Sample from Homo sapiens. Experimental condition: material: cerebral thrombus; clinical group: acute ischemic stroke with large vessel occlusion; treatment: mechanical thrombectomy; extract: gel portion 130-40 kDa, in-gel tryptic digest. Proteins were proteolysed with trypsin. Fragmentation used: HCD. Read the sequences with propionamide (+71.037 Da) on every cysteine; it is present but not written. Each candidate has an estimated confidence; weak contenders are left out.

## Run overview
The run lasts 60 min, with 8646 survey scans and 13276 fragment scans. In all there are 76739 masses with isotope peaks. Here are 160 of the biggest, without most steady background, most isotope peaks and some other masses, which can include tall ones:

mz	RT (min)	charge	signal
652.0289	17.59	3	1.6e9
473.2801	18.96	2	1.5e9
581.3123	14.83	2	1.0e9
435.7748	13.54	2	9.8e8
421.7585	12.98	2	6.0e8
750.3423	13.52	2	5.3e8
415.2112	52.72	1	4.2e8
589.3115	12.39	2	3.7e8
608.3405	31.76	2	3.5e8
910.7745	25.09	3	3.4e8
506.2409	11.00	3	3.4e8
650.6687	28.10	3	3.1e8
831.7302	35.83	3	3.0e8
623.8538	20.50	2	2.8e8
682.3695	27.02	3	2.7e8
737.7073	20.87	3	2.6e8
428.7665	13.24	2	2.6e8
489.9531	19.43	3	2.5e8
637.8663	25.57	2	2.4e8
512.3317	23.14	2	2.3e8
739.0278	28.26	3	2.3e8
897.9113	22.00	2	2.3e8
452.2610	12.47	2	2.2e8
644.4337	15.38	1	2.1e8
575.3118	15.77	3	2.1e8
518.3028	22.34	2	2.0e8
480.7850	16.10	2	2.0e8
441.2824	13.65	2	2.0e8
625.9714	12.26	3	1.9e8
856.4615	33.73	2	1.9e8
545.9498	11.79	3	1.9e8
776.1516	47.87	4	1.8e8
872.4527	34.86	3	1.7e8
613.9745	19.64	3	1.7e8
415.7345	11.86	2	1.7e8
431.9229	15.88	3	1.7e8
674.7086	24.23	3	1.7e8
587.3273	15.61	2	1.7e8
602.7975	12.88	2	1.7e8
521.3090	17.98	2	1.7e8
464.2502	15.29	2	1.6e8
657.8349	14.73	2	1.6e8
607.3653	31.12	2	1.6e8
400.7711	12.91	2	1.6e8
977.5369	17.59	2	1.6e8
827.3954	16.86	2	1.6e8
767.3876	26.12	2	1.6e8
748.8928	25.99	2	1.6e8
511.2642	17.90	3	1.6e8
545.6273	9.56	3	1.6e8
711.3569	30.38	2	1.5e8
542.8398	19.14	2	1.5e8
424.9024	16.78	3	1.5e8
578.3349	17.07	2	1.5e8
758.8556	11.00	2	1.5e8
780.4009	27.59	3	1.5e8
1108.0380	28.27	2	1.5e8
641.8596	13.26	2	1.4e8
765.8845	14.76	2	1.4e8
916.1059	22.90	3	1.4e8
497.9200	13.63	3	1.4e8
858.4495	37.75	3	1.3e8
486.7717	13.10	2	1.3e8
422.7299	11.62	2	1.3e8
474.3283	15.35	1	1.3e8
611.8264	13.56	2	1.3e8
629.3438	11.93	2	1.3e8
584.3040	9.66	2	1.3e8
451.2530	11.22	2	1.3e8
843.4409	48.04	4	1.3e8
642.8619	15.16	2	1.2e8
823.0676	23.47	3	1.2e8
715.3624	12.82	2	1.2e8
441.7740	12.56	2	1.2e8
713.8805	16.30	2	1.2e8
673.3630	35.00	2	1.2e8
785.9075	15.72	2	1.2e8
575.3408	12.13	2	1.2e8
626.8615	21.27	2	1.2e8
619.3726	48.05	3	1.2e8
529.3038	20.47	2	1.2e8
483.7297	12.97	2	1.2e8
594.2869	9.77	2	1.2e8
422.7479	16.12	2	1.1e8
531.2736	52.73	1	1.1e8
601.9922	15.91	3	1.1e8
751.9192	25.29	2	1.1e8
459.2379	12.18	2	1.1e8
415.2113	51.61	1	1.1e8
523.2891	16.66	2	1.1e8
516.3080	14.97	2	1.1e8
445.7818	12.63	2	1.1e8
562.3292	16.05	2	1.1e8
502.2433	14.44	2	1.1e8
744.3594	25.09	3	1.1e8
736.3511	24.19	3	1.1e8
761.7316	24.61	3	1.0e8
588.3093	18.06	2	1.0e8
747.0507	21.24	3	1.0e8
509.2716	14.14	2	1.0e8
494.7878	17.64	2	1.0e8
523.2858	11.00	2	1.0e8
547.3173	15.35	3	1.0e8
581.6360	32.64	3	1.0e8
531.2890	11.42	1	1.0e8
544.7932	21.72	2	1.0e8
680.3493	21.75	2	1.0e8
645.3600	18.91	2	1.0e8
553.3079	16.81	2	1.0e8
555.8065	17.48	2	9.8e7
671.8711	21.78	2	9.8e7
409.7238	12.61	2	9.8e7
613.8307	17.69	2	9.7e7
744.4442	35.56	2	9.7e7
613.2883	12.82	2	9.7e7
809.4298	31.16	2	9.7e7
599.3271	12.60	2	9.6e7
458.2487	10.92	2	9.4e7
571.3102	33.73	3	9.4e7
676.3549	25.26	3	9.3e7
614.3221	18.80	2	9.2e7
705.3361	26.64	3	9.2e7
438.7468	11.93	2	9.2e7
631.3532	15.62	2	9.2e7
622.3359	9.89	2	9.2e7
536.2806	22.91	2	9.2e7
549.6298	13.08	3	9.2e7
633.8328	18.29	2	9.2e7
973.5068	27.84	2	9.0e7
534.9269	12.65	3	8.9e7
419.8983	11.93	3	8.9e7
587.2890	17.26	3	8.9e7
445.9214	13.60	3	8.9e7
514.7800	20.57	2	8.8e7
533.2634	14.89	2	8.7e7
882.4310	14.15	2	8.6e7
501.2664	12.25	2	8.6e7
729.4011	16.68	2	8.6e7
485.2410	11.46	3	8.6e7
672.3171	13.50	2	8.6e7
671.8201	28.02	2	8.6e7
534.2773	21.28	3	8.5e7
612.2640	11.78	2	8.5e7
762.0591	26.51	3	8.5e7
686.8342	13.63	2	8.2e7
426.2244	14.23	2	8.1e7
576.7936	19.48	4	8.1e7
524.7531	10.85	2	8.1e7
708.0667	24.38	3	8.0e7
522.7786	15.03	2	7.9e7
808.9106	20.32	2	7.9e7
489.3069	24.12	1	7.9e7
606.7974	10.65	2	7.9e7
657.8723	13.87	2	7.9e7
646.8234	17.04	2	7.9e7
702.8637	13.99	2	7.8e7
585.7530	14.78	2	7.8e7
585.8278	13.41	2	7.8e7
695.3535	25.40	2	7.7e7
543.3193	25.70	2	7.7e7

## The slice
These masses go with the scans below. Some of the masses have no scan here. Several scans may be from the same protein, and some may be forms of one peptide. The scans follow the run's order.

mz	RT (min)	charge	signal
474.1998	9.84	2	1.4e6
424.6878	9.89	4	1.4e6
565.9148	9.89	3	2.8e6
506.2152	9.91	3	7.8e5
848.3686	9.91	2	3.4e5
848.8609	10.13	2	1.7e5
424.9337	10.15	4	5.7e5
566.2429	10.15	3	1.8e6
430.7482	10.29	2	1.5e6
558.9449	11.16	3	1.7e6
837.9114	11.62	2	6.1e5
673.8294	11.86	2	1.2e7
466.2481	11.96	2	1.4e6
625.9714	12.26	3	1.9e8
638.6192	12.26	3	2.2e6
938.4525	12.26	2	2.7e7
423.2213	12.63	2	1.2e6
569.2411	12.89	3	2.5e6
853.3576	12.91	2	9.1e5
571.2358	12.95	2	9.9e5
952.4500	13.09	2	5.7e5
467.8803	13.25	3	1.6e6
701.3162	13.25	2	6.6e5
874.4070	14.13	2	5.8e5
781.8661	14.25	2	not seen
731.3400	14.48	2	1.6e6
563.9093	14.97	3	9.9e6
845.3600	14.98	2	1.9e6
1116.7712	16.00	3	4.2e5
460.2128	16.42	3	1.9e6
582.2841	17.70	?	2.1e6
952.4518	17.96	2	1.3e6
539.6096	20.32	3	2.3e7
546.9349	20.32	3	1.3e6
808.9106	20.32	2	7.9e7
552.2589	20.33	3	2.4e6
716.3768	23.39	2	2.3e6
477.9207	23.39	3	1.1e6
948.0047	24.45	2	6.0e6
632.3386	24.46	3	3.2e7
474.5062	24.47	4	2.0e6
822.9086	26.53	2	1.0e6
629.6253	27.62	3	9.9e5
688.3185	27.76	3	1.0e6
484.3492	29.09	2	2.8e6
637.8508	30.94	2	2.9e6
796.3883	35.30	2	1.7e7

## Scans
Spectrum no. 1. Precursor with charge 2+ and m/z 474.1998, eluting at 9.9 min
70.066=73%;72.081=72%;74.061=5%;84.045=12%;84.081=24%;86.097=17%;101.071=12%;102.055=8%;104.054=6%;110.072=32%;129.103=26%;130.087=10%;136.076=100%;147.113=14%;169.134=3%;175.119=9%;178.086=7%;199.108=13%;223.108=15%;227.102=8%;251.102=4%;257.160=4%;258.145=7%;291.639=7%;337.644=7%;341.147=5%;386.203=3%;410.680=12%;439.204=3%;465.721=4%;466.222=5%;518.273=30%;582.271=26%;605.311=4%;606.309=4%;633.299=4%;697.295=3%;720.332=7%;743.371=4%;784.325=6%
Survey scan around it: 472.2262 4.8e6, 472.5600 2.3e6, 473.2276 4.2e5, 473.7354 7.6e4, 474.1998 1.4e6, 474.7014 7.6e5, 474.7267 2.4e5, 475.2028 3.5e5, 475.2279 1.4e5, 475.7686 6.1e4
Suggested sequence: YSDPM[Oxidation]YR
How sure: 0.65
Marked peaks: 70.066 -> immonium P; 104.054 -> immonium M; 136.076 -> immonium Y; 175.119 -> y_1; 223.108 -> a_2; 251.102 -> b_2; 291.639 -> y_4^2+; 518.273 -> y_4-CH4SO; 582.271 -> y_4; 633.299 -> y_5-CH4SO; 697.295 -> y_5; 720.332 -> y_6-CH4SO; 784.325 -> y_6

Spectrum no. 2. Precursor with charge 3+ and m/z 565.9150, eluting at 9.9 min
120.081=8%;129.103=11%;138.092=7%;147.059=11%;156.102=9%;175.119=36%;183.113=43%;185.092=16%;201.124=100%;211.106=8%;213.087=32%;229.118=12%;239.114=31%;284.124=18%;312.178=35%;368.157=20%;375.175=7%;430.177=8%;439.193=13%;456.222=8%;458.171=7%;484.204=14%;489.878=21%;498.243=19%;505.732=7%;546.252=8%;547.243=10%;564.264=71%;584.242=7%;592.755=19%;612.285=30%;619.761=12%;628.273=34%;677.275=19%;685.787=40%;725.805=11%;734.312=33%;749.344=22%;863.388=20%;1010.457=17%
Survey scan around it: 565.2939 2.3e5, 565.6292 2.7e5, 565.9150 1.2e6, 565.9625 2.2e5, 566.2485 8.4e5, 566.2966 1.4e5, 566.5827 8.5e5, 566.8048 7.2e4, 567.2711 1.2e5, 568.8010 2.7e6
Suggested sequence: EVPDACFNHNGEHR
How sure: 0.99
Marked peaks: 120.081 -> immonium F; 175.119 -> y_1; 185.092 -> int PD-CO; 201.124 -> a_2; 211.106 -> b_2-H2O; 213.087 -> int PD; 229.118 -> b_2; 284.124 -> int PDA; 312.178 -> y_2; 375.175 -> y_6^2+; 458.171 -> int PDAC; 489.878 -> y_12^3+; 498.243 -> y_4; 505.732 -> y_8^2+; 584.242 -> y_9-NH3^2+; 592.755 -> y_9^2+; 612.285 -> y_5; 677.275 -> y_11-NH3^2+; 685.787 -> y_11^2+; 725.805 -> y_12-NH3^2+; 734.312 -> y_12^2+; 749.344 -> y_6; 863.388 -> y_7; 1010.457 -> y_8

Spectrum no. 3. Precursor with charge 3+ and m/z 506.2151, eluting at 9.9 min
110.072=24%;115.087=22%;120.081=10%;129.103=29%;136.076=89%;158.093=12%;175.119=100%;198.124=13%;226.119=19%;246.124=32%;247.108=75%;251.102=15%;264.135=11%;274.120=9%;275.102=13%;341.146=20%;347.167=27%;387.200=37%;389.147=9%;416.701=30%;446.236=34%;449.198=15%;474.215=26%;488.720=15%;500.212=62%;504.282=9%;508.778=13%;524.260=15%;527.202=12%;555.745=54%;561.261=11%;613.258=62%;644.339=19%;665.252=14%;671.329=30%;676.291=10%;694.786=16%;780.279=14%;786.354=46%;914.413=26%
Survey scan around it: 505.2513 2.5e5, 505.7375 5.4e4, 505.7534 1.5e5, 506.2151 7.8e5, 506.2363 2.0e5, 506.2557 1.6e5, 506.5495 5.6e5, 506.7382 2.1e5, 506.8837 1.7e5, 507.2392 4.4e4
Suggested sequence: QYDYDRDDVGDR
How sure: 0.99
Marked peaks: 136.076 -> immonium Y; 158.093 -> y_1-NH3; 175.119 -> y_1; 264.135 -> a_2; 274.120 -> b_2-H2O; 275.102 -> b_2-NH3; 347.167 -> y_3; 389.147 -> b_3-H2O; 416.701 -> y_7^2+; 446.236 -> y_4; 474.215 -> y_8^2+; 500.212 -> precursor-H2O^3+; 527.202 -> b_8-H2O^2+; 555.745 -> y_9^2+; 561.261 -> y_5; 613.258 -> y_10^2+; 676.291 -> y_6; 694.786 -> y_11^2+

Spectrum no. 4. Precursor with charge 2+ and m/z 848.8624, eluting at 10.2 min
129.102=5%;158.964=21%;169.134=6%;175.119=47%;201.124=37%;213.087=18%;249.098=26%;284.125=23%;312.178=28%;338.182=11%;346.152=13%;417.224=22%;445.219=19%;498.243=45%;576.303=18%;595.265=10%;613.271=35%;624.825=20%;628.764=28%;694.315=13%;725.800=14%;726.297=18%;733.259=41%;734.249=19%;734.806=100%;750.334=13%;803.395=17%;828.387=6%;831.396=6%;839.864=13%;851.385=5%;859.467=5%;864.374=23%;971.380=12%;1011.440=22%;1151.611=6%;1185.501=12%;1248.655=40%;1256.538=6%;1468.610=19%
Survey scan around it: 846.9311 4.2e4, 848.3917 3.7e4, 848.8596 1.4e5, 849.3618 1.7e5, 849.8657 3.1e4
Compared with scan 2, this peptide measures about 0.99 Da heavier. Shared peaks include that scan's y_1, y_2 and y_4. Moved by the same mass, divided by the ion's charge: scan 2's y_5 to 613.271, y_6 to 750.334, y_7 to 864.374, y_8 to 1011.440, y_12^2+ to 734.806.
Suggested sequence: EVPDACFNHN[Deamidated]GEHR
How sure: 0.99
Marked peaks: 175.119 -> y_1; 201.124 -> a_2; 213.087 -> int PD; 284.125 -> int PDA; 312.178 -> y_2; 498.243 -> y_4; 595.265 -> y_5-H2O; 613.271 -> y_5; 628.764 -> b_11^2+; 725.800 -> y_12-H2O^2+; 726.297 -> y_12-NH3^2+; 734.806 -> y_12^2+; 750.334 -> y_6; 839.864 -> precursor-H2O^2+; 864.374 -> y_7; 1011.440 -> y_8; 1185.501 -> y_9; 1256.538 -> y_10; 1468.610 -> y_12

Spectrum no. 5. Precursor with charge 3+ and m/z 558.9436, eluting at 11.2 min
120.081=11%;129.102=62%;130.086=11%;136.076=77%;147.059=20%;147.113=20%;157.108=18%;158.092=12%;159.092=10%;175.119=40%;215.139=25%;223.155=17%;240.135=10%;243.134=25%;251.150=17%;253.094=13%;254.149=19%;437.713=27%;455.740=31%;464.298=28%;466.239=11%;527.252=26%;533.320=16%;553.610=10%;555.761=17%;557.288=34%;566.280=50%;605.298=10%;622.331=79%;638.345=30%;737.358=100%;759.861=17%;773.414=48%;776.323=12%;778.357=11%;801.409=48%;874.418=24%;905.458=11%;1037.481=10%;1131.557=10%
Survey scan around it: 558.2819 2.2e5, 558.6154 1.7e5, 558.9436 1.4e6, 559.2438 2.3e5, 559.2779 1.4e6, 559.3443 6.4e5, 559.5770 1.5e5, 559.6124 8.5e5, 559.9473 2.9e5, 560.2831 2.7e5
Suggested sequence: RPPLCYHN[Deamidated]GVQYR
How sure: 0.99
Marked peaks: 136.076 -> immonium Y; 157.108 -> y_1-H2O; 158.092 -> y_1-NH3; 175.119 -> y_1; 253.094 -> int HN[Deamidated]; 437.713 -> y_7^2+; 464.298 -> b_4; 466.239 -> y_3; 527.252 -> b_8^2+; 555.761 -> b_9^2+; 605.298 -> b_10^2+; 622.331 -> y_5; 638.345 -> b_5; 737.358 -> y_6; 759.861 -> y_12^2+; 773.414 -> a_6; 801.409 -> b_6; 874.418 -> y_7; 1037.481 -> y_8

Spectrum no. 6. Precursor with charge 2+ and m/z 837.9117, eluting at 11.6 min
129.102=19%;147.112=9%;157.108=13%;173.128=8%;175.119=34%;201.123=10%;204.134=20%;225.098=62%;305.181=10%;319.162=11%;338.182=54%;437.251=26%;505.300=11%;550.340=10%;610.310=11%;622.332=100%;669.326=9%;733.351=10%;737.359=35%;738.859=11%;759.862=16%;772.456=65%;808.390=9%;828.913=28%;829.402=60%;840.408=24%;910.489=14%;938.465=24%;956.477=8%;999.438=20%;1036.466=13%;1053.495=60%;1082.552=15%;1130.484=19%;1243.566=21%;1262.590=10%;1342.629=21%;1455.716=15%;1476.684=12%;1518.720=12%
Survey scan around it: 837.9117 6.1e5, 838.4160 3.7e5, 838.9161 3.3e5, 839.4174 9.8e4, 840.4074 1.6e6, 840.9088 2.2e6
Same neutral mass as scan 5, at another charge and at about the same time. Shared peaks include scan 5's y_1, y_5, y_6 and y_12^2+.
Suggested sequence: RPPLCYHN[Deamidated]GVQYR
How sure: 0.80
Marked peaks: 157.108 -> y_1-H2O; 175.119 -> y_1; 338.182 -> y_2; 622.332 -> y_5; 669.326 -> b_11^2+; 737.359 -> y_6; 759.862 -> y_12^2+; 828.913 -> precursor-H2O^2+; 829.402 -> precursor-NH3^2+; 938.465 -> b_7; 1036.466 -> b_8-NH3; 1053.495 -> b_8; 1518.720 -> y_12

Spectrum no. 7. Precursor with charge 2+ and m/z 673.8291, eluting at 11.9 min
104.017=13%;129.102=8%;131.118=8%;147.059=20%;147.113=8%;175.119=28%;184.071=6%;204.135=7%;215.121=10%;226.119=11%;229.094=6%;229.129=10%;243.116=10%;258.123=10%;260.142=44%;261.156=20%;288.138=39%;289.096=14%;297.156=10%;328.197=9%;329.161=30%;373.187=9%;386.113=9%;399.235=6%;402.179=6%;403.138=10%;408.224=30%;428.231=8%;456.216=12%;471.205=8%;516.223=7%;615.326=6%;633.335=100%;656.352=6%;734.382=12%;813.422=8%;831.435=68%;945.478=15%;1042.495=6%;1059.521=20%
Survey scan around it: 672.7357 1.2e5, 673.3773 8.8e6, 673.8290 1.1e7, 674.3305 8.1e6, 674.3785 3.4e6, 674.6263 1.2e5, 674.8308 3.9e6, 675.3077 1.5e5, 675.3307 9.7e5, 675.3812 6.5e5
Suggested sequence: LCNNPTPQFGGK
How sure: 0.99
Marked peaks: 129.102 -> y_1-H2O; 147.113 -> y_1; 204.135 -> y_2; 226.119 -> int PQ; 229.094 -> int NN; 260.142 -> a_2; 261.156 -> y_3; 288.138 -> b_2; 289.096 -> int CN; 373.187 -> int PQF; 402.179 -> b_3; 403.138 -> int CNN; 408.224 -> y_4; 516.223 -> b_4; 633.335 -> y_6; 734.382 -> y_7; 813.422 -> y_8-H2O; 831.435 -> y_8; 945.478 -> y_9; 1042.495 -> y_10-NH3; 1059.521 -> y_10

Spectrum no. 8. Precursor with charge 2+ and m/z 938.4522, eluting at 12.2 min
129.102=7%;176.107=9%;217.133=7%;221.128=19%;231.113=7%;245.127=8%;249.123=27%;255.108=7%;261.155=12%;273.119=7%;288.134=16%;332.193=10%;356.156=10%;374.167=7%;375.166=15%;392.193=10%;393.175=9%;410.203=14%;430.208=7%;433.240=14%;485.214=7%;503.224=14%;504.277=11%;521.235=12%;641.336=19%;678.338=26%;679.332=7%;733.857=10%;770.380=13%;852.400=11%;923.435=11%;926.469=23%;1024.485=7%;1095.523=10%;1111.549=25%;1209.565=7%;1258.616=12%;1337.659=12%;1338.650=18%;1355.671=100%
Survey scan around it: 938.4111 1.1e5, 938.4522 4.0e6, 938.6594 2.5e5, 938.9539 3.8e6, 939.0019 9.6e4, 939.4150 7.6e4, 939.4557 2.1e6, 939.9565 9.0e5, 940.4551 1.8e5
Suggested sequence: FTGSQPFGQGVEHATANK
How sure: 0.99
Marked peaks: 129.102 -> y_1-H2O; 217.133 -> int PF-CO; 221.128 -> a_2; 231.113 -> b_2-H2O; 245.127 -> int PF; 249.123 -> b_2; 255.108 -> int GSQ-H2O; 261.155 -> y_2; 273.119 -> int GSQ; 288.134 -> b_3-H2O; 332.193 -> y_3; 374.167 -> int TGSQ; 375.166 -> b_4-H2O; 393.175 -> b_4; 430.208 -> int QPFG; 433.240 -> y_4; 503.224 -> b_5-H2O; 504.277 -> y_5; 521.235 -> b_5; 641.336 -> y_6; 678.338 -> y_13^2+; 733.857 -> y_14-NH3^2+; 770.380 -> y_7; 926.469 -> y_9; 1111.549 -> y_11; 1258.616 -> y_12; 1337.659 -> y_13-H2O; 1338.650 -> y_13-NH3; 1355.671 -> y_13

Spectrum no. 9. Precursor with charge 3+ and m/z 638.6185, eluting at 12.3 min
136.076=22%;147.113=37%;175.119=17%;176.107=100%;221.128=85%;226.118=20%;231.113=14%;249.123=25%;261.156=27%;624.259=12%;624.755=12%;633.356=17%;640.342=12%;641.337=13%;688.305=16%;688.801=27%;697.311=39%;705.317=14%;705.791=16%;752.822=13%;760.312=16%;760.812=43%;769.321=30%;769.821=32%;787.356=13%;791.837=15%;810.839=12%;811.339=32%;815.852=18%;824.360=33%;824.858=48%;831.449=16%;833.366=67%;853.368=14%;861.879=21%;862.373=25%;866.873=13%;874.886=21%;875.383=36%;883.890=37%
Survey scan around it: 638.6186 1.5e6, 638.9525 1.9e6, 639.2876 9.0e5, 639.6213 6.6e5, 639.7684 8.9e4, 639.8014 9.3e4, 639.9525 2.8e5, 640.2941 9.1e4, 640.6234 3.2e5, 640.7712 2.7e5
Suggested sequence: FTGSQPFGQGVEHATANK with a calcium ion in place of two protons (+37.947 Da) (unlocalised)
How sure: 0.40
Marked peaks: 147.113 -> y_1; 221.128 -> a_2; 226.118 -> int QP; 231.113 -> b_2-H2O; 249.123 -> b_2; 261.156 -> y_2; 641.337 -> y_6; 688.305 -> y_13-H2O^2+; 688.801 -> y_13-NH3^2+; 697.311 -> y_13^2+; 705.791 -> b_13^2+; 752.822 -> y_14-NH3^2+; 791.837 -> b_15^2+; 824.360 -> y_16-H2O^2+; 824.858 -> y_16-NH3^2+; 833.366 -> y_16^2+; 874.886 -> y_17-H2O^2+; 875.383 -> y_17-H2O^2+ 13C; 883.890 -> y_17^2+

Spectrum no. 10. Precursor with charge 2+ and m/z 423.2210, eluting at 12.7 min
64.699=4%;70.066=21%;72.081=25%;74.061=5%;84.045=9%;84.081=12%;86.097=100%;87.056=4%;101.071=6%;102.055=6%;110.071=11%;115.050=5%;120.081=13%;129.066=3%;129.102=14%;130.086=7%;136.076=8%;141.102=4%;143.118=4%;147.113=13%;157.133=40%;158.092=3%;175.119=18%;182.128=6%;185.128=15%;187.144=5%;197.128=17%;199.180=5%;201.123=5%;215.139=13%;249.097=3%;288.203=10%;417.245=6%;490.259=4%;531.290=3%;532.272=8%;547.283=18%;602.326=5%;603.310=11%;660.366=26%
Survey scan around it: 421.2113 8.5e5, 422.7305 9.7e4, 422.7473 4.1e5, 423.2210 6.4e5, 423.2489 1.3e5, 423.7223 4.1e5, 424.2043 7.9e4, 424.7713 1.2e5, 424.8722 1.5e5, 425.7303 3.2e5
Suggested sequence: ELAN[Deamidated]ELR
How sure: 0.90
Marked peaks: 84.045 -> immonium E-H2O; 86.097 -> immonium L/I; 102.055 -> a_1; 158.092 -> y_1-NH3; 175.119 -> y_1; 215.139 -> a_2; 288.203 -> y_2; 417.245 -> y_3; 532.272 -> y_4; 603.310 -> y_5

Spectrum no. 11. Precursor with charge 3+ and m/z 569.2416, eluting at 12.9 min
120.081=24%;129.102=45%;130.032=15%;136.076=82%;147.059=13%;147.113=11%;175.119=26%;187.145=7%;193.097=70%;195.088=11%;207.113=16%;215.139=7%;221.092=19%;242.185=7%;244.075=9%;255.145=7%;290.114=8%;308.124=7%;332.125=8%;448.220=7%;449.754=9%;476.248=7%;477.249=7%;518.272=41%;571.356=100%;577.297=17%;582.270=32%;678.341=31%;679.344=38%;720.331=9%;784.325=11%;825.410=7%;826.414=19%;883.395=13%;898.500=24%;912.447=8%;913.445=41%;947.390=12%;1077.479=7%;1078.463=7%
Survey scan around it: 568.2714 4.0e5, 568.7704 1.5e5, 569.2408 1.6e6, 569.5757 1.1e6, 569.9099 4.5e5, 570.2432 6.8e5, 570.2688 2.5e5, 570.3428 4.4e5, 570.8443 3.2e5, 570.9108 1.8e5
Suggested sequence: CNYLGHYSDPM[Oxidation]YR
How sure: 0.90
Marked peaks: 136.076 -> immonium Y; 147.059 -> a_1; 175.119 -> y_1; 448.220 -> int NYLG; 518.272 -> y_4-CH4SO; 582.270 -> y_4; 720.331 -> y_6-CH4SO; 784.325 -> y_6; 883.395 -> y_7-CH4SO; 947.390 -> y_7; 1077.479 -> y_9-CH4SO

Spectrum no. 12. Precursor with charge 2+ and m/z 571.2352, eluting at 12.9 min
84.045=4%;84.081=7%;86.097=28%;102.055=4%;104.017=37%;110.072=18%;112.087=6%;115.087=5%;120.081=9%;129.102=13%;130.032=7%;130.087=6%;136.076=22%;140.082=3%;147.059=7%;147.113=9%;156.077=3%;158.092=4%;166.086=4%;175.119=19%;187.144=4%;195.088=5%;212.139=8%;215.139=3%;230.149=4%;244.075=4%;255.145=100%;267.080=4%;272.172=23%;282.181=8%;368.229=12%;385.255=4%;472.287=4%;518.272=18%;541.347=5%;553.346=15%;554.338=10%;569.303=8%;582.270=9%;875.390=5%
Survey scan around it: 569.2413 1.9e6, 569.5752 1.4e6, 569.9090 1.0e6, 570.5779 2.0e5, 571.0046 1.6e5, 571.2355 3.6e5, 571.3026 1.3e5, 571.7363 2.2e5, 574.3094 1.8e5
Suggested sequence: none found

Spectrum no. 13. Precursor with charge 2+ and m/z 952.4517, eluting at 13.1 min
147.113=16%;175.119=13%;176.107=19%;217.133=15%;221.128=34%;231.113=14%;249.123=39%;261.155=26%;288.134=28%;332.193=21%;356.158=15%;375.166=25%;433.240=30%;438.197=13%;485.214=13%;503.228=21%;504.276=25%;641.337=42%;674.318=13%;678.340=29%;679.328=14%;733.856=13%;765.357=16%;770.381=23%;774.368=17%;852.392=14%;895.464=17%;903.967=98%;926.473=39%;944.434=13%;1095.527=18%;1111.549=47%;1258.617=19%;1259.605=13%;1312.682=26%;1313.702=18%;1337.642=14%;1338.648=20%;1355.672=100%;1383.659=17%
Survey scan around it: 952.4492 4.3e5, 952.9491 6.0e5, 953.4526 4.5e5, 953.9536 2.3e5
Relative to scan 8, the neutral mass is about 28.00 Da heavier. The peaks in common include scan 8's y_5, y_6, y_7, y_9, y_11, y_12, y_13 and y_13^2+.
Suggested sequence: FTGS[Formyl]QPFGQGVEHATANK
How sure: 0.65
Marked peaks: 147.113 -> y_1; 221.128 -> a_2; 231.113 -> b_2-H2O; 249.123 -> b_2; 261.155 -> y_2; 288.134 -> b_3-H2O; 332.193 -> y_3; 433.240 -> y_4; 504.276 -> y_5; 641.337 -> y_6; 678.340 -> y_13^2+; 733.856 -> y_14-NH3^2+; 770.381 -> y_7; 926.473 -> y_9; 1111.549 -> y_11; 1258.617 -> y_12; 1338.648 -> y_13-NH3; 1355.672 -> y_13

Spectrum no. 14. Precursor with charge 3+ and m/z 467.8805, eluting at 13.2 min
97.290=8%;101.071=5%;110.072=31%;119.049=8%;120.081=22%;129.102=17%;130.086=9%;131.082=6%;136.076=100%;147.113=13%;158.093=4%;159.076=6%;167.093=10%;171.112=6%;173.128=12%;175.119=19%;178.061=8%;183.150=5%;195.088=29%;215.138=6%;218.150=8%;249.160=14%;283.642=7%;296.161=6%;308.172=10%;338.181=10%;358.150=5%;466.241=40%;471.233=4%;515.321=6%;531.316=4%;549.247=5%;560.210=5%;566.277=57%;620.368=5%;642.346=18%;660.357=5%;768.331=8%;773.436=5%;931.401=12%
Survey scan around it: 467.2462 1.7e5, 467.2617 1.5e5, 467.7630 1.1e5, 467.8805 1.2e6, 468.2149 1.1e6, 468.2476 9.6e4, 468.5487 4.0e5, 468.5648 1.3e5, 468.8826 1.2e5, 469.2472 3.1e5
Suggested sequence: YLGHYSDPMYR
How sure: 0.99
Marked peaks: 110.072 -> immonium H; 136.076 -> immonium Y; 158.093 -> y_1-NH3; 167.093 -> int GH-CO; 171.112 -> int LG; 175.119 -> y_1; 195.088 -> int GH; 249.160 -> a_2; 283.642 -> y_4^2+; 308.172 -> int LGH; 338.181 -> y_2; 358.150 -> int GHY; 471.233 -> b_4; 549.247 -> y_4-NH3; 566.277 -> y_4; 768.331 -> y_6; 931.401 -> y_7

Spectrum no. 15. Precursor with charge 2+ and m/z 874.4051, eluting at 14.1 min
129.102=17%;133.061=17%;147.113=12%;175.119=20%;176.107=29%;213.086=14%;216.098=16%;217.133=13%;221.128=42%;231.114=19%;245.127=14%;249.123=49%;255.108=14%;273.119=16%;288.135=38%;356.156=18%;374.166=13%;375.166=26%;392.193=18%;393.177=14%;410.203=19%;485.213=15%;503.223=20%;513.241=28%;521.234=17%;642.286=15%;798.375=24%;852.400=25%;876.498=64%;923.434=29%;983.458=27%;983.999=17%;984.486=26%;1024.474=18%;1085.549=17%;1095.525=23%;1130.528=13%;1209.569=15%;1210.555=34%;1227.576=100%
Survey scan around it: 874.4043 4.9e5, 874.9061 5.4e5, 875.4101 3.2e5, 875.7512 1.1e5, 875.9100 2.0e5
Against scan 8, this peptide measures about 128.09 Da lighter. Shared peaks include that scan's b_2, b_4 and b_5. Shifted by that mass: that scan's y_2 to 133.061 (y_1 here), y_6 to 513.241 (y_5 here), y_7 to 642.286 (y_6 here), y_9 to 798.375 (y_8 here), y_11 to 983.458 (y_10 here).
Suggested sequence: FTGSQPFGQGVEHATAN
How sure: 0.99
Marked peaks: 133.061 -> y_1; 216.098 -> int SQ; 217.133 -> int PF-CO; 221.128 -> a_2; 231.114 -> b_2-H2O; 245.127 -> int PF; 249.123 -> b_2; 255.108 -> int GSQ-H2O; 273.119 -> int GSQ; 288.135 -> b_3-H2O; 374.166 -> int TGSQ; 375.166 -> b_4-H2O; 393.177 -> b_4; 503.223 -> b_5-H2O; 513.241 -> y_5; 521.234 -> b_5; 642.286 -> y_6; 798.375 -> y_8; 983.458 -> y_10; 1130.528 -> y_11; 1209.569 -> y_12-H2O; 1210.555 -> y_12-NH3; 1227.576 -> y_12

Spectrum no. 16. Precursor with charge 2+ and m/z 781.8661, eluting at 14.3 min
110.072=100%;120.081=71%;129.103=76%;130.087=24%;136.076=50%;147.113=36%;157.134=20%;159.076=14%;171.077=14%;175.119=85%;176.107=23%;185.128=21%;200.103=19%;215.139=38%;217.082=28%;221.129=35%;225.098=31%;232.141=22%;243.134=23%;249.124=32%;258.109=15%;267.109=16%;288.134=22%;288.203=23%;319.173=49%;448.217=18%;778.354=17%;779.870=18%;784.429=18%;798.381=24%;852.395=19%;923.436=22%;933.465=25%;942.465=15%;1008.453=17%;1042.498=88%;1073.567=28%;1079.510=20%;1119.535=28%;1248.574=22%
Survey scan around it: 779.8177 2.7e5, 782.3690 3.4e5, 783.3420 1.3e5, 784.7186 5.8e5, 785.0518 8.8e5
Relative to scan 15, the neutral mass is about 185.08 Da lighter. Shared peaks include that scan's b_2. Shifted by that mass: scan 15's y_10 to 798.381 (y_8 here), y_12 to 1042.498 (y_10 here).
Suggested sequence: FTGSQPFGQGVEHAT
How sure: 0.60
Marked peaks: 110.072 -> immonium H; 120.081 -> immonium F; 221.129 -> a_2; 249.124 -> b_2; 288.134 -> b_3-H2O; 798.381 -> y_8; 1042.498 -> y_10

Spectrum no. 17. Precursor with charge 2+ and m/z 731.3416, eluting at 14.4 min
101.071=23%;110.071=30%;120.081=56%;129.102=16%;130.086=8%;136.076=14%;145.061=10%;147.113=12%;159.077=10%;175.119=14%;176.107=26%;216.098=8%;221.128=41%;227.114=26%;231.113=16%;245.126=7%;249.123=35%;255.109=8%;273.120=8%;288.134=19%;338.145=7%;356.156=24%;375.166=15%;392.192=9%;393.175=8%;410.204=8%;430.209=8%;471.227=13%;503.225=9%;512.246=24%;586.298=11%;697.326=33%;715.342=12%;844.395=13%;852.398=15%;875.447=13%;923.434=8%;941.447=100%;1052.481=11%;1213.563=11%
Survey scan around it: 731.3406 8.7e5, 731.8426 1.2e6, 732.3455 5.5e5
Relative to scan 15, the neutral mass is about 286.13 Da lighter. Recurring here: that scan's b_2 and b_4. Shifted by that mass: scan 15's y_5 to 227.114 (y_2 here), y_6 to 356.156 (y_3 here), y_8 to 512.246 (y_5 here), y_10 to 697.326 (y_7 here), y_11 to 844.395 (y_8 here).
Suggested sequence: FTGSQPFGQGVEHA
How sure: 0.99
Marked peaks: 101.071 -> immonium Q; 110.071 -> immonium H; 120.081 -> immonium F; 145.061 -> int GS; 159.077 -> int TG; 216.098 -> int SQ; 221.128 -> a_2; 227.114 -> y_2; 231.113 -> b_2-H2O; 249.123 -> b_2; 255.109 -> int GSQ-H2O; 273.120 -> int GSQ; 288.134 -> b_3-H2O; 338.145 -> y_3-H2O; 356.156 -> y_3; 375.166 -> b_4-H2O; 393.175 -> b_4; 430.209 -> int QPFG; 471.227 -> y_9^2+; 503.225 -> b_5-H2O; 512.246 -> y_5; 586.298 -> int PFGQGV; 697.326 -> y_7; 844.395 -> y_8; 923.434 -> y_9-H2O; 941.447 -> y_9; 1052.481 -> y_10-NH3; 1213.563 -> y_12

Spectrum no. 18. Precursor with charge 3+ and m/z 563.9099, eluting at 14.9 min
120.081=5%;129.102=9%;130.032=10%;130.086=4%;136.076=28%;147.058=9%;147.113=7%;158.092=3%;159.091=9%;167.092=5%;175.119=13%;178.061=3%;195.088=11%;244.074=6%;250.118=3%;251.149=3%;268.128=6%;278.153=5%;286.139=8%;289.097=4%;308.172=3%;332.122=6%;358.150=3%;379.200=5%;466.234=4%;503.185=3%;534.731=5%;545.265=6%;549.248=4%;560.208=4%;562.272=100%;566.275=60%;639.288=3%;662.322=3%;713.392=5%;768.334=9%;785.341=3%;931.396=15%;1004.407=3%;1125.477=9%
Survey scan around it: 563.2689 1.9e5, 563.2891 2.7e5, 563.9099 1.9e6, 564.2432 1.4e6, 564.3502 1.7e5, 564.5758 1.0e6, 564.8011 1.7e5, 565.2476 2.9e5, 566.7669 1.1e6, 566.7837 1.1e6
Relative to scan 11, the neutral mass is about 16.00 Da lighter. The peaks in common include scan 11's y_1. Shifted by that mass: scan 11's y_4 to 566.275, y_6 to 768.334, y_7 to 931.396.
Suggested sequence: CNYLGHYSDPMYR
How sure: 0.99
Marked peaks: 136.076 -> immonium Y; 147.058 -> a_1; 158.092 -> y_1-NH3; 175.119 -> y_1; 289.097 -> b_2; 308.172 -> int LGH; 358.150 -> int GHY; 503.185 -> int HYSD; 534.731 -> y_8^2+; 549.248 -> y_4-NH3; 566.275 -> y_4; 768.334 -> y_6; 931.396 -> y_7; 1125.477 -> y_9

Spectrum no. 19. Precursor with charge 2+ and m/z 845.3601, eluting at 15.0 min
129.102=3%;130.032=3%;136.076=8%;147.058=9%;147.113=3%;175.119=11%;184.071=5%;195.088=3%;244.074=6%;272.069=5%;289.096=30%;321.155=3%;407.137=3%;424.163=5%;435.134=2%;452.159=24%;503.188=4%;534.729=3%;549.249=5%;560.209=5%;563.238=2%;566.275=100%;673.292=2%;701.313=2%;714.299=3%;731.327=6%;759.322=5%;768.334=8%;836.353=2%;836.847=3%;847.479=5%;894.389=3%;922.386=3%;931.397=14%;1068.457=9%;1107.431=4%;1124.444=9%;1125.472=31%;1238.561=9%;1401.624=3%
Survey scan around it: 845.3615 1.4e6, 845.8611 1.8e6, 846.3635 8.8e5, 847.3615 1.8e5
Same neutral mass as scan 18, at another charge and at about the same time. Shared peaks include that scan's b_2, y_1, y_4, y_6, y_7, y_8^2+ and y_9.
Suggested sequence: CNYLGHYSDPMYR
How sure: 0.99
Marked peaks: 136.076 -> immonium Y; 147.058 -> a_1; 175.119 -> y_1; 195.088 -> int GH; 272.069 -> b_2-NH3; 289.096 -> b_2; 321.155 -> y_2-NH3; 424.163 -> a_3; 435.134 -> b_3-NH3; 452.159 -> b_3; 503.188 -> int HYSD; 534.729 -> y_8^2+; 549.249 -> y_4-NH3; 563.238 -> y_9^2+; 566.275 -> y_4; 701.313 -> y_11^2+; 731.327 -> a_6; 759.322 -> b_6; 768.334 -> y_6; 836.353 -> precursor-H2O^2+; 836.847 -> precursor-NH3^2+; 894.389 -> a_7; 922.386 -> b_7; 931.397 -> y_7; 1068.457 -> y_8; 1124.444 -> b_9; 1125.472 -> y_9; 1238.561 -> y_10; 1401.624 -> y_11

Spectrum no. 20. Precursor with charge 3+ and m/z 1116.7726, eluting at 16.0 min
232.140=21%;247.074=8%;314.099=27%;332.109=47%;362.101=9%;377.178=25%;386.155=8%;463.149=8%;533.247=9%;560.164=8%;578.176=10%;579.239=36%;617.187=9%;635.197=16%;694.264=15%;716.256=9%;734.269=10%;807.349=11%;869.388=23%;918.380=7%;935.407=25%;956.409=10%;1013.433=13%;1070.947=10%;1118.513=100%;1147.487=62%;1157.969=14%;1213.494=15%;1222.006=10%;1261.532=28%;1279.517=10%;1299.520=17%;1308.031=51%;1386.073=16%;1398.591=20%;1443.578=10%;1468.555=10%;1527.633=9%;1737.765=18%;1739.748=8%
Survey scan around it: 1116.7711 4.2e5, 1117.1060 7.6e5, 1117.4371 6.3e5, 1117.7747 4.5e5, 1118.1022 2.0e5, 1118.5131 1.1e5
Suggested sequence: DTDMDGVGDQCDNCPLEHNPDQLDSDSDR
How sure: 0.99
Marked peaks: 247.074 -> int DM; 314.099 -> b_3-H2O; 332.109 -> b_3; 362.101 -> int DMD; 377.178 -> y_3; 463.149 -> b_4; 560.164 -> b_5-H2O; 578.176 -> b_5; 579.239 -> y_5; 617.187 -> b_6-H2O; 635.197 -> b_6; 694.264 -> y_6; 716.256 -> b_7-H2O; 734.269 -> b_7; 807.349 -> y_7; 869.388 -> y_15^2+; 918.380 -> y_8-NH3; 935.407 -> y_8; 956.409 -> y_16^2+; 1013.433 -> y_17^2+; 1070.947 -> y_18^2+; 1147.487 -> y_10; 1157.969 -> y_19^2+; 1213.494 -> y_20-NH3^2+; 1222.006 -> y_20^2+; 1261.532 -> y_11; 1279.517 -> y_21^2+; 1299.520 -> y_22-NH3^2+; 1308.031 -> y_22^2+; 1386.073 -> y_24^2+; 1398.591 -> y_12; 1443.578 -> y_25^2+; 1527.633 -> y_13; 1737.765 -> y_15

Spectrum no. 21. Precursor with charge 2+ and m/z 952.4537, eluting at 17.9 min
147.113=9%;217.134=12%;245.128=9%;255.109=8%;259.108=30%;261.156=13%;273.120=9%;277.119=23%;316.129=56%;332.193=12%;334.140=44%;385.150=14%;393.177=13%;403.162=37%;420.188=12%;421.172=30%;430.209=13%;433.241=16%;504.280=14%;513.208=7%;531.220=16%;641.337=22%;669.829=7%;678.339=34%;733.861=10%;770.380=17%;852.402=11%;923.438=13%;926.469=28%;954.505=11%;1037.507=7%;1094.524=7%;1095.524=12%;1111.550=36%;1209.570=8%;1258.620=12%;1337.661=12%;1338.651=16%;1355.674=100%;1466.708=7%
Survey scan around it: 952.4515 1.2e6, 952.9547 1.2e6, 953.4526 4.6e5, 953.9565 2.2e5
Relative to scan 8, this peptide measures about 28.00 Da heavier. Recurring here: that scan's y_5, y_6, y_7, y_9, y_11, y_12, y_13 and y_13^2+. Shifted by that mass: that scan's b_2 to 277.119, b_4 to 421.172.
Suggested sequence: [Formyl]-FTGSQPFGQGVEHATANK
How sure: 0.85
Marked peaks: 147.113 -> y_1; 217.134 -> int PF-CO; 245.128 -> int PF; 255.109 -> int GSQ-H2O; 259.108 -> b_2-H2O; 261.156 -> y_2; 273.120 -> int GSQ; 277.119 -> b_2; 316.129 -> b_3-H2O; 332.193 -> y_3; 334.140 -> b_3; 393.177 -> a_4; 403.162 -> b_4-H2O; 421.172 -> b_4; 430.209 -> int QPFG; 433.241 -> y_4; 504.280 -> y_5; 531.220 -> b_5-H2O; 641.337 -> y_6; 669.829 -> y_13-NH3^2+; 678.339 -> y_13^2+; 733.861 -> y_14-NH3^2+; 770.380 -> y_7; 926.469 -> y_9; 1037.507 -> y_10-NH3; 1094.524 -> y_11-NH3; 1111.550 -> y_11; 1258.620 -> y_12; 1337.661 -> y_13-H2O; 1338.651 -> y_13-NH3; 1355.674 -> y_13; 1466.708 -> y_14-NH3

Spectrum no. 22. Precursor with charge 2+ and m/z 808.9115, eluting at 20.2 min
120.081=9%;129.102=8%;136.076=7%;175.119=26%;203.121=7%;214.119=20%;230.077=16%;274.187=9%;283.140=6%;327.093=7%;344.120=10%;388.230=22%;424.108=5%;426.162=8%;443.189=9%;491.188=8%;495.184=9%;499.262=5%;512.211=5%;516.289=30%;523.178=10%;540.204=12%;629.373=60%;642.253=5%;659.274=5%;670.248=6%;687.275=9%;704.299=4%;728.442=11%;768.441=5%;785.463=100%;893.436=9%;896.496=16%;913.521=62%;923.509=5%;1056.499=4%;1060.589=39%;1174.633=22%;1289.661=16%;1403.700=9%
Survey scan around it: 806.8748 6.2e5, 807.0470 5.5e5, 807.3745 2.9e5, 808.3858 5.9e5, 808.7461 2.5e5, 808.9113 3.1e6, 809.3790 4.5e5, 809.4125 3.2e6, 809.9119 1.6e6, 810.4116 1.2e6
Suggested sequence: GGVNDNFQGVLQNVR
How sure: 0.99
Marked peaks: 120.081 -> immonium F; 175.119 -> y_1; 214.119 -> b_3; 230.077 -> int ND; 274.187 -> y_2; 344.120 -> int NDN; 388.230 -> y_3; 426.162 -> b_5-NH3; 443.189 -> b_5; 491.188 -> int NDNF; 499.262 -> y_4-NH3; 516.289 -> y_4; 540.204 -> b_6-NH3; 629.373 -> y_5; 687.275 -> b_7-NH3; 704.299 -> b_7; 728.442 -> y_6; 768.441 -> y_7-NH3; 785.463 -> y_7; 896.496 -> y_8-NH3; 913.521 -> y_8; 1060.589 -> y_9; 1174.633 -> y_10; 1289.661 -> y_11; 1403.700 -> y_12

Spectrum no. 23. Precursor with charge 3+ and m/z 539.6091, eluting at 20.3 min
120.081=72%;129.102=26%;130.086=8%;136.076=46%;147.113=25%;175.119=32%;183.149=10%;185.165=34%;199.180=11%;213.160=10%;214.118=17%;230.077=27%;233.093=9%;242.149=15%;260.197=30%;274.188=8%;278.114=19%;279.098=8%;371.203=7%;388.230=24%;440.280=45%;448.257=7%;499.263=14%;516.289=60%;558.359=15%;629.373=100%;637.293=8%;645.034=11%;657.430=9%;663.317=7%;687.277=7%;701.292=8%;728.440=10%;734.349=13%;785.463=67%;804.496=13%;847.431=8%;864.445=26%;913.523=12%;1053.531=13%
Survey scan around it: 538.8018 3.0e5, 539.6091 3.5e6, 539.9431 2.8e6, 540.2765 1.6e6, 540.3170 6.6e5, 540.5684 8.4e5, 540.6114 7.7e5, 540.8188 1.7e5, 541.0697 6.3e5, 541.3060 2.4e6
The same neutral mass as scan 22, in a different charge state and at about the same time. Shared peaks include that scan's y_1, y_2, y_3, y_4, y_5, y_6, y_7 and y_8.
Suggested sequence: GGVNDNFQGVLQNVR
How sure: 0.99
Marked peaks: 120.081 -> immonium F; 175.119 -> y_1; 185.165 -> int VL-CO; 213.160 -> int VL; 214.118 -> b_3; 230.077 -> int ND; 242.149 -> int LQ; 274.188 -> y_2; 371.203 -> y_3-NH3; 388.230 -> y_3; 499.263 -> y_4-NH3; 516.289 -> y_4; 629.373 -> y_5; 687.277 -> b_7-NH3; 728.440 -> y_6; 785.463 -> y_7; 913.523 -> y_8

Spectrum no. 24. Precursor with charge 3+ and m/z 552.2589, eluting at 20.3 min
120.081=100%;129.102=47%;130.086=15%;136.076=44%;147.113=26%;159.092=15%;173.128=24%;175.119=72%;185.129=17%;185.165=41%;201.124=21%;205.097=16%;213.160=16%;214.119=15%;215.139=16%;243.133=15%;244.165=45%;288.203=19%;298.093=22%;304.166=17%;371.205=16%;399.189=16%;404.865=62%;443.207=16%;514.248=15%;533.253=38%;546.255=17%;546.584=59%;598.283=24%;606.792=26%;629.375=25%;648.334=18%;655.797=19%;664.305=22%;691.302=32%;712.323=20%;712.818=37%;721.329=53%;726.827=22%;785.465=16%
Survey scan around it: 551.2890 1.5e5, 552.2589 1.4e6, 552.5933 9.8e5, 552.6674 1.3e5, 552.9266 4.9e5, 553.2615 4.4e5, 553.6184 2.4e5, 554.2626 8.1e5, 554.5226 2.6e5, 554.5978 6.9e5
Suggested sequence: GGVNDNFQGVLQNVR plus a calcium ion in place of two protons (+37.947 Da), site not determined
How sure: 0.40
Marked peaks: 120.081 -> immonium F; 175.119 -> y_1; 185.165 -> int VL-CO; 213.160 -> int VL; 214.119 -> b_3; 371.205 -> y_3-NH3; 514.248 -> y_13^3+; 533.253 -> y_14^3+; 546.255 -> precursor-H2O^3+; 546.584 -> precursor-NH3^3+; 629.375 -> y_5; 655.797 -> y_11-NH3^2+; 664.305 -> y_11^2+; 712.323 -> y_12-H2O^2+; 712.818 -> y_12-NH3^2+; 721.329 -> y_12^2+; 785.465 -> y_7

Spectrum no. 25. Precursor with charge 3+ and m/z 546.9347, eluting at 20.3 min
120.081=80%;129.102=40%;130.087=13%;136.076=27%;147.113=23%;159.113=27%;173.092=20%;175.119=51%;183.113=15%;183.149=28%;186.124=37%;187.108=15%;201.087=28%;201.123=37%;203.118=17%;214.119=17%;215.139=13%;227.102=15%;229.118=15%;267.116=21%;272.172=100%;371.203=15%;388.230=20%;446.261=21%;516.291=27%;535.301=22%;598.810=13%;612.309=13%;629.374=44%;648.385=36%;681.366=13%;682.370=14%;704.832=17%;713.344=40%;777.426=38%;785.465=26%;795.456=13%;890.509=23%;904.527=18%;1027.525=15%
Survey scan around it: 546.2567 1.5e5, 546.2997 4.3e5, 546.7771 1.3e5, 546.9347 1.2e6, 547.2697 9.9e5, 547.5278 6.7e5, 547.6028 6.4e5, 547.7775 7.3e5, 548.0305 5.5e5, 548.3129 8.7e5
Suggested sequence: GGVNDNFQGVLQNVR plus a sodium ion in place of a proton (+21.982 Da), site not determined
How sure: 0.40
Marked peaks: 120.081 -> immonium F; 175.119 -> y_1; 186.124 -> a_3; 214.119 -> b_3; 371.203 -> y_3-NH3; 388.230 -> y_3; 516.291 -> y_4; 629.374 -> y_5; 704.832 -> y_12-NH3^2+; 713.344 -> y_12^2+; 785.465 -> y_7

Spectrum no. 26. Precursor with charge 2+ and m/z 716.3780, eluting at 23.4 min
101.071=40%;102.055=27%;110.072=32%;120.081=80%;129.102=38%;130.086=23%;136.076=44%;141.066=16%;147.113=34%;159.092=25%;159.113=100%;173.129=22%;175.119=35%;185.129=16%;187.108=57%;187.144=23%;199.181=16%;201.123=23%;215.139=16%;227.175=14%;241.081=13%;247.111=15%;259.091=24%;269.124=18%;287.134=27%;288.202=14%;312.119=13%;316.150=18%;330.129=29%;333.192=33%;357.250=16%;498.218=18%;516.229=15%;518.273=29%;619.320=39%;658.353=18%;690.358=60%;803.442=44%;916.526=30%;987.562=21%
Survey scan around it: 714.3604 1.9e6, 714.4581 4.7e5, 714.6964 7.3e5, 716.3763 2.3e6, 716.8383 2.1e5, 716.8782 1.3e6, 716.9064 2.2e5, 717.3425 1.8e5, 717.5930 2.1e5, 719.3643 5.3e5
Suggested sequence: SVEEALLATGQWK
How sure: 0.99
Marked peaks: 101.071 -> immonium Q; 102.055 -> immonium E; 129.102 -> y_1-H2O; 130.086 -> y_1-NH3; 147.113 -> y_1; 159.092 -> immonium W; 159.113 -> a_2; 185.129 -> int AL; 187.108 -> b_2; 199.181 -> int LL-CO; 227.175 -> int LL; 241.081 -> int EE-H2O; 259.091 -> int EE; 269.124 -> int TGQ-H2O; 287.134 -> int TGQ; 312.119 -> int EEA-H2O; 316.150 -> b_3; 330.129 -> int EEA; 333.192 -> y_2; 498.218 -> b_5-H2O; 516.229 -> b_5; 518.273 -> y_4; 619.320 -> y_5; 690.358 -> y_6; 803.442 -> y_7; 916.526 -> y_8; 987.562 -> y_9

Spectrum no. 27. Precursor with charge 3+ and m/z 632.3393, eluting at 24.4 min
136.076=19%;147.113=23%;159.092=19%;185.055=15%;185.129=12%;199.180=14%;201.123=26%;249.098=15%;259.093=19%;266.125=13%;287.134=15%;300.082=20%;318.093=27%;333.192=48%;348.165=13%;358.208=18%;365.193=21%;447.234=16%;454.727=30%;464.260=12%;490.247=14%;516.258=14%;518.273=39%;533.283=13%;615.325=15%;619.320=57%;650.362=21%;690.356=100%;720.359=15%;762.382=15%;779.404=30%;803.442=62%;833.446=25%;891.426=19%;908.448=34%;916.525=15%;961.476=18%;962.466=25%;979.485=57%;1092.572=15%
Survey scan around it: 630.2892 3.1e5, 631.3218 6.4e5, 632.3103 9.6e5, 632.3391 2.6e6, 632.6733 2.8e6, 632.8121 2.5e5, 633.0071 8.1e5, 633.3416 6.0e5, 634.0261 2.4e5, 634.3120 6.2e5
Compared with scan 26, the neutral mass is about 463.25 Da heavier. Shared peaks include scan 26's y_1, y_2, y_4, y_5, y_6, y_7 and y_8. Moved by the same mass: that scan's b_2 to 650.362 (b_6 here), b_3 to 779.404 (b_7 here), b_5 to 979.485 (b_9 here).
Suggested sequence: QHVVSVEEALLATGQWK
How sure: 0.99
Marked peaks: 147.113 -> y_1; 159.092 -> immonium W; 185.129 -> int AL; 249.098 -> b_2-NH3; 259.093 -> int EE; 266.125 -> b_2; 287.134 -> int TGQ; 333.192 -> y_2; 348.165 -> b_3-NH3; 365.193 -> b_3; 447.234 -> b_4-NH3; 454.727 -> b_8^2+; 464.260 -> b_4; 490.247 -> b_9^2+; 518.273 -> y_4; 533.283 -> b_5-H2O; 619.320 -> y_5; 650.362 -> b_6; 690.356 -> y_6; 762.382 -> b_7-NH3; 779.404 -> b_7; 803.442 -> y_7; 891.426 -> b_8-NH3; 908.448 -> b_8; 916.525 -> y_8; 961.476 -> b_9-H2O; 962.466 -> b_9-NH3; 979.485 -> b_9; 1092.572 -> b_10

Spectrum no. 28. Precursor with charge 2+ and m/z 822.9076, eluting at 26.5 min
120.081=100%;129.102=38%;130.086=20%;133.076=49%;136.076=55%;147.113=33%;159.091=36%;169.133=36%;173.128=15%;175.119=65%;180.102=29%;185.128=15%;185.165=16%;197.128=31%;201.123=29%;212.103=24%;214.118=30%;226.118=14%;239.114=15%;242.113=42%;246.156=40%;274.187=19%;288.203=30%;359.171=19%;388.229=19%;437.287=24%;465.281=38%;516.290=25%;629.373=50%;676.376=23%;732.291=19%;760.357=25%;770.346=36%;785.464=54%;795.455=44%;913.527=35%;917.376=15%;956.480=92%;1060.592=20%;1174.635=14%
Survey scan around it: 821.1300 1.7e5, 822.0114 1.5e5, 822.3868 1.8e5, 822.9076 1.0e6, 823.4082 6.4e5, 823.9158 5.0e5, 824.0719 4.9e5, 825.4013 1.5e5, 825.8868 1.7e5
Relative to scan 22, the neutral mass is about 27.99 Da heavier. Shared peaks include that scan's y_2, y_3, y_4, y_5, y_7, y_8, y_9 and y_10. Shifted by that mass: that scan's b_3 to 242.113, b_7 to 732.291.
Suggested sequence: [Formyl]-GGVNDNFQGVLQNVR
How sure: 0.85
Marked peaks: 120.081 -> immonium F; 175.119 -> y_1; 214.118 -> a_3; 242.113 -> b_3; 274.187 -> y_2; 388.229 -> y_3; 516.290 -> y_4; 629.373 -> y_5; 732.291 -> b_7; 785.464 -> y_7; 913.527 -> y_8; 917.376 -> b_9; 1060.592 -> y_9; 1174.635 -> y_10

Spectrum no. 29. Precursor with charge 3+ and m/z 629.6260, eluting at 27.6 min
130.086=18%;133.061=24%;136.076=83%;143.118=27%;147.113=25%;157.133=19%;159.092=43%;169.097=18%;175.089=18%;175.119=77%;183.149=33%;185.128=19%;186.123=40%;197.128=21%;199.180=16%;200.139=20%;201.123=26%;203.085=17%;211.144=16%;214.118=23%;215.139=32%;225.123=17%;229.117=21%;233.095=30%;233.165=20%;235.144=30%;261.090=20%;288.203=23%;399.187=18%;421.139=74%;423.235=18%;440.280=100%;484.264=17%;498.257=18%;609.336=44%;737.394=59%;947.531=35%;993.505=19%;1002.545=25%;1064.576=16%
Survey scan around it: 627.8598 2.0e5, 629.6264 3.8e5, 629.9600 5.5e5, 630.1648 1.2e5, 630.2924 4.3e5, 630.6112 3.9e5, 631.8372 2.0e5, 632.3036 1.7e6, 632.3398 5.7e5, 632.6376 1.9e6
Suggested sequence: MENAELDVPIQSVFTR with a calcium ion in place of two protons (+37.947 Da); the site is not settled
How sure: 0.40
Marked peaks: 175.119 -> y_1; 233.095 -> a_2; 261.090 -> b_2; 423.235 -> y_3; 609.336 -> y_5; 737.394 -> y_6; 947.531 -> y_8

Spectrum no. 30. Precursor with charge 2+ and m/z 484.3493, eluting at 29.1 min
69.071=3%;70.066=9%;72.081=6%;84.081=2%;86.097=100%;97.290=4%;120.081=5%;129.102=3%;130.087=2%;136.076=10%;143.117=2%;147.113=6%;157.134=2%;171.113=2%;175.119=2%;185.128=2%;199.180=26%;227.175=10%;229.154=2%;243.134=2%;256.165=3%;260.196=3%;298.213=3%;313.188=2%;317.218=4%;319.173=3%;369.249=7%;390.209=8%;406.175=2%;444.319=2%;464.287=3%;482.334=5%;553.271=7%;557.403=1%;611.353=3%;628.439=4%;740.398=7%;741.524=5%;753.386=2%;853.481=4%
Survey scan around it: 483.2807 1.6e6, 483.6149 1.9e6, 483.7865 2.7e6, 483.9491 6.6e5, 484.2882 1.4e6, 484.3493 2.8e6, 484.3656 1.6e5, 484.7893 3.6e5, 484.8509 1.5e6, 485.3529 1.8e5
Suggested sequence: ILIAIALIK
How sure: 0.99
Marked peaks: 84.081 -> immonium K-NH3; 86.097 -> immonium L/I; 129.102 -> y_1-H2O; 130.087 -> y_1-NH3; 147.113 -> y_1; 157.134 -> int IA-CO; 185.128 -> int IA; 199.180 -> a_2; 227.175 -> b_2; 256.165 -> int AIA; 260.196 -> y_2; 298.213 -> int LIA; 369.249 -> int IAIA; 444.319 -> y_4; 557.403 -> y_5; 628.439 -> y_6; 741.524 -> y_7
Probably co-isolated: ILEFFGLK (2+, m/z 483.79): 317.218 -> y_3; 464.287 -> y_4; 611.353 -> y_5; 740.398 -> y_6; 853.481 -> y_7

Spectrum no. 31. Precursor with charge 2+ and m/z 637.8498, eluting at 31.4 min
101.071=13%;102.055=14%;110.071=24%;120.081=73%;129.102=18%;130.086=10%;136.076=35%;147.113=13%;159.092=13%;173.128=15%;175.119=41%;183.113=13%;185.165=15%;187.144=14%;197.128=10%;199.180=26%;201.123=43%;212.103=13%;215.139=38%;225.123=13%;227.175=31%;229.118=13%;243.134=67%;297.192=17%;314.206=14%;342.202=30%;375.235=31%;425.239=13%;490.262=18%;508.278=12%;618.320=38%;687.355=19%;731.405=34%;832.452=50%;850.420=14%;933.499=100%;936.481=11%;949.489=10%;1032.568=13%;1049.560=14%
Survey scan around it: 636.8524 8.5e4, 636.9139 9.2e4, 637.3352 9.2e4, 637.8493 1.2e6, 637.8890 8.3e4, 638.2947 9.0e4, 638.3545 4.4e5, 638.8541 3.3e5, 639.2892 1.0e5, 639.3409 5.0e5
Suggested sequence: [Formyl]-TIVTTLQDSIR
How sure: 0.70
Next best: T[Formyl]IVTTLQDSIR - 0.15
Marked peaks, taking the likeliest candidate: 101.071 -> immonium Q; 102.055 -> a_1; 173.128 -> int VT-CO; 175.119 -> y_1; 183.113 -> int VT-H2O; 201.123 -> int VT; 215.139 -> a_2; 225.123 -> b_2-H2O; 243.134 -> b_2; 314.206 -> a_3; 342.202 -> b_3; 375.235 -> y_3; 425.239 -> b_4-H2O; 490.262 -> y_4; 508.278 -> y_9-NH3^2+; 618.320 -> y_5; 731.405 -> y_6; 832.452 -> y_7; 933.499 -> y_8; 1032.568 -> y_9

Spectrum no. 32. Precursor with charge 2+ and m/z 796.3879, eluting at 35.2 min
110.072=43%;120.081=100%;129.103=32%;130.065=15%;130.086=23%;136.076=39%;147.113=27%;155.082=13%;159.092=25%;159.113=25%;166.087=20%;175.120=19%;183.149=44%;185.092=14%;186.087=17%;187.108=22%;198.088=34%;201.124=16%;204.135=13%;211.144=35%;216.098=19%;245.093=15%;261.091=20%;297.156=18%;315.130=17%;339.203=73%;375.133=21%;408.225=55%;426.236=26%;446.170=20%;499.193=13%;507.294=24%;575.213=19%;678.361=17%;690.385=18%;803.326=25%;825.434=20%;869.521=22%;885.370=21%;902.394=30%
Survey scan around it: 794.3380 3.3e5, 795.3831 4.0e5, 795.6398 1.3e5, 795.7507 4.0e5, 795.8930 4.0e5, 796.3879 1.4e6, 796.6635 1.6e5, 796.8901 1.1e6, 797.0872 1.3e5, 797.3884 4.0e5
Suggested sequence: MENAELDVPIQSVF
How sure: 0.99
Marked peaks: 120.081 -> immonium F; 166.087 -> y_1; 261.091 -> b_2; 315.130 -> int ENA; 339.203 -> int PIQ; 375.133 -> b_3; 426.236 -> int PIQS; 446.170 -> b_4; 575.213 -> b_5; 690.385 -> y_6; 803.326 -> b_7; 885.370 -> b_8-NH3; 902.394 -> b_8

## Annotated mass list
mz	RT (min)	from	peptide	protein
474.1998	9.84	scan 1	YSDPM[Oxidation]YR (uncertain)	THBS1, if the peptide is right
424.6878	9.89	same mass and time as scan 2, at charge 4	EVPDACFNHNGEHR	THBS1
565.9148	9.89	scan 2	EVPDACFNHNGEHR	THBS1
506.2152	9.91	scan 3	QYDYDRDDVGDR	THBS1
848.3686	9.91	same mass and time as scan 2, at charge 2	EVPDACFNHNGEHR	THBS1
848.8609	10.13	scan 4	EVPDACFNHN[Deamidated]GEHR	THBS1
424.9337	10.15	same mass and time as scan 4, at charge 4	EVPDACFNHN[Deamidated]GEHR	THBS1
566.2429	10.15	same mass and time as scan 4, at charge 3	EVPDACFNHN[Deamidated]GEHR	THBS1
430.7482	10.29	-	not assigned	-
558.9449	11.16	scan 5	RPPLCYHN[Deamidated]GVQYR	THBS1
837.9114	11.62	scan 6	RPPLCYHN[Deamidated]GVQYR (uncertain)	THBS1, if the peptide is right
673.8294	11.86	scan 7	LCNNPTPQFGGK	THBS1
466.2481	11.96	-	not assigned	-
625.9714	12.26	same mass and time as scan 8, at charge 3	FTGSQPFGQGVEHATANK	THBS1
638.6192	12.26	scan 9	FTGSQPFGQGVEHATANK plus a calcium ion in place of two protons (+37.947 Da), site not determined (only a guess)	THBS1, if the peptide is right
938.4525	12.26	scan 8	FTGSQPFGQGVEHATANK	THBS1
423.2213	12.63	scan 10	ELAN[Deamidated]ELR	THBS1 (or a close relative)
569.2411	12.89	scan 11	CNYLGHYSDPM[Oxidation]YR	THBS1
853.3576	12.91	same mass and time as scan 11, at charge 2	CNYLGHYSDPM[Oxidation]YR	THBS1
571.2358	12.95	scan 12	not assigned	-
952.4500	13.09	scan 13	FTGS[Formyl]QPFGQGVEHATANK (uncertain)	THBS1, if the peptide is right
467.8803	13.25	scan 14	YLGHYSDPMYR	THBS1
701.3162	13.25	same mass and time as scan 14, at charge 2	YLGHYSDPMYR	THBS1
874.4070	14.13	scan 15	FTGSQPFGQGVEHATAN	THBS1
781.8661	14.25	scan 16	FTGSQPFGQGVEHAT (uncertain)	THBS1, if the peptide is right
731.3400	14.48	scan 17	FTGSQPFGQGVEHA	THBS1
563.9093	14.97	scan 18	CNYLGHYSDPMYR	THBS1
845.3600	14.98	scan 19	CNYLGHYSDPMYR	THBS1
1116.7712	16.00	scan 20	DTDMDGVGDQCDNCPLEHNPDQLDSDSDR	THBS1
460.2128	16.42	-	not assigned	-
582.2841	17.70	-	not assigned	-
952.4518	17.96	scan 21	[Formyl]-FTGSQPFGQGVEHATANK	THBS1
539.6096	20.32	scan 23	GGVNDNFQGVLQNVR	THBS1
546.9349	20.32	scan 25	GGVNDNFQGVLQNVR with a sodium ion in place of a proton (+21.982 Da); the site is not settled (only a guess)	THBS1, if the peptide is right
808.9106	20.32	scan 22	GGVNDNFQGVLQNVR	THBS1
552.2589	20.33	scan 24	GGVNDNFQGVLQNVR with a calcium ion in place of two protons (+37.947 Da); the site is not settled (only a guess)	THBS1, if the peptide is right
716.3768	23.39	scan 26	SVEEALLATGQWK	THBS1
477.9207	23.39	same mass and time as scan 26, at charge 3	SVEEALLATGQWK	THBS1
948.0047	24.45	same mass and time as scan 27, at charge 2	QHVVSVEEALLATGQWK	THBS1
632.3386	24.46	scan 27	QHVVSVEEALLATGQWK	THBS1
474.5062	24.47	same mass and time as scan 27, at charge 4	QHVVSVEEALLATGQWK	THBS1
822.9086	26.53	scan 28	[Formyl]-GGVNDNFQGVLQNVR	THBS1
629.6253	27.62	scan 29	MENAELDVPIQSVFTR, carrying a calcium ion in place of two protons (+37.947 Da) at an undetermined site (only a guess)	THBS1, if the peptide is right
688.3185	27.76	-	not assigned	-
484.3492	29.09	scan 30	ILIAIALIK	SLC44A2
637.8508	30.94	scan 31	[Formyl]-TIVTTLQDSIR (site uncertain)	THBS1
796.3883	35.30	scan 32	MENAELDVPIQSVF	THBS1

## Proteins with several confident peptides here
- Scans 2, 3, 4, 5, 7, 8, 10, 11, 14, 15, 17, 18, 19, 20, 21, 22, 23, 26, 27, 28, 31 and 32: 16 peptides of Thrombospondin-1 (THBS1, P07996). These scans cover residues 138-154, 174-187, 202-216, 289-299, 307-326, 518-529, 594-607, 624-641, 663-675, 762-773 and 823-851 of its 1170 residues. 1 of the peptides could also come from a close relative. Scans 1, 6, 9, 13, 16, 24, 25 and 29 may belong here too.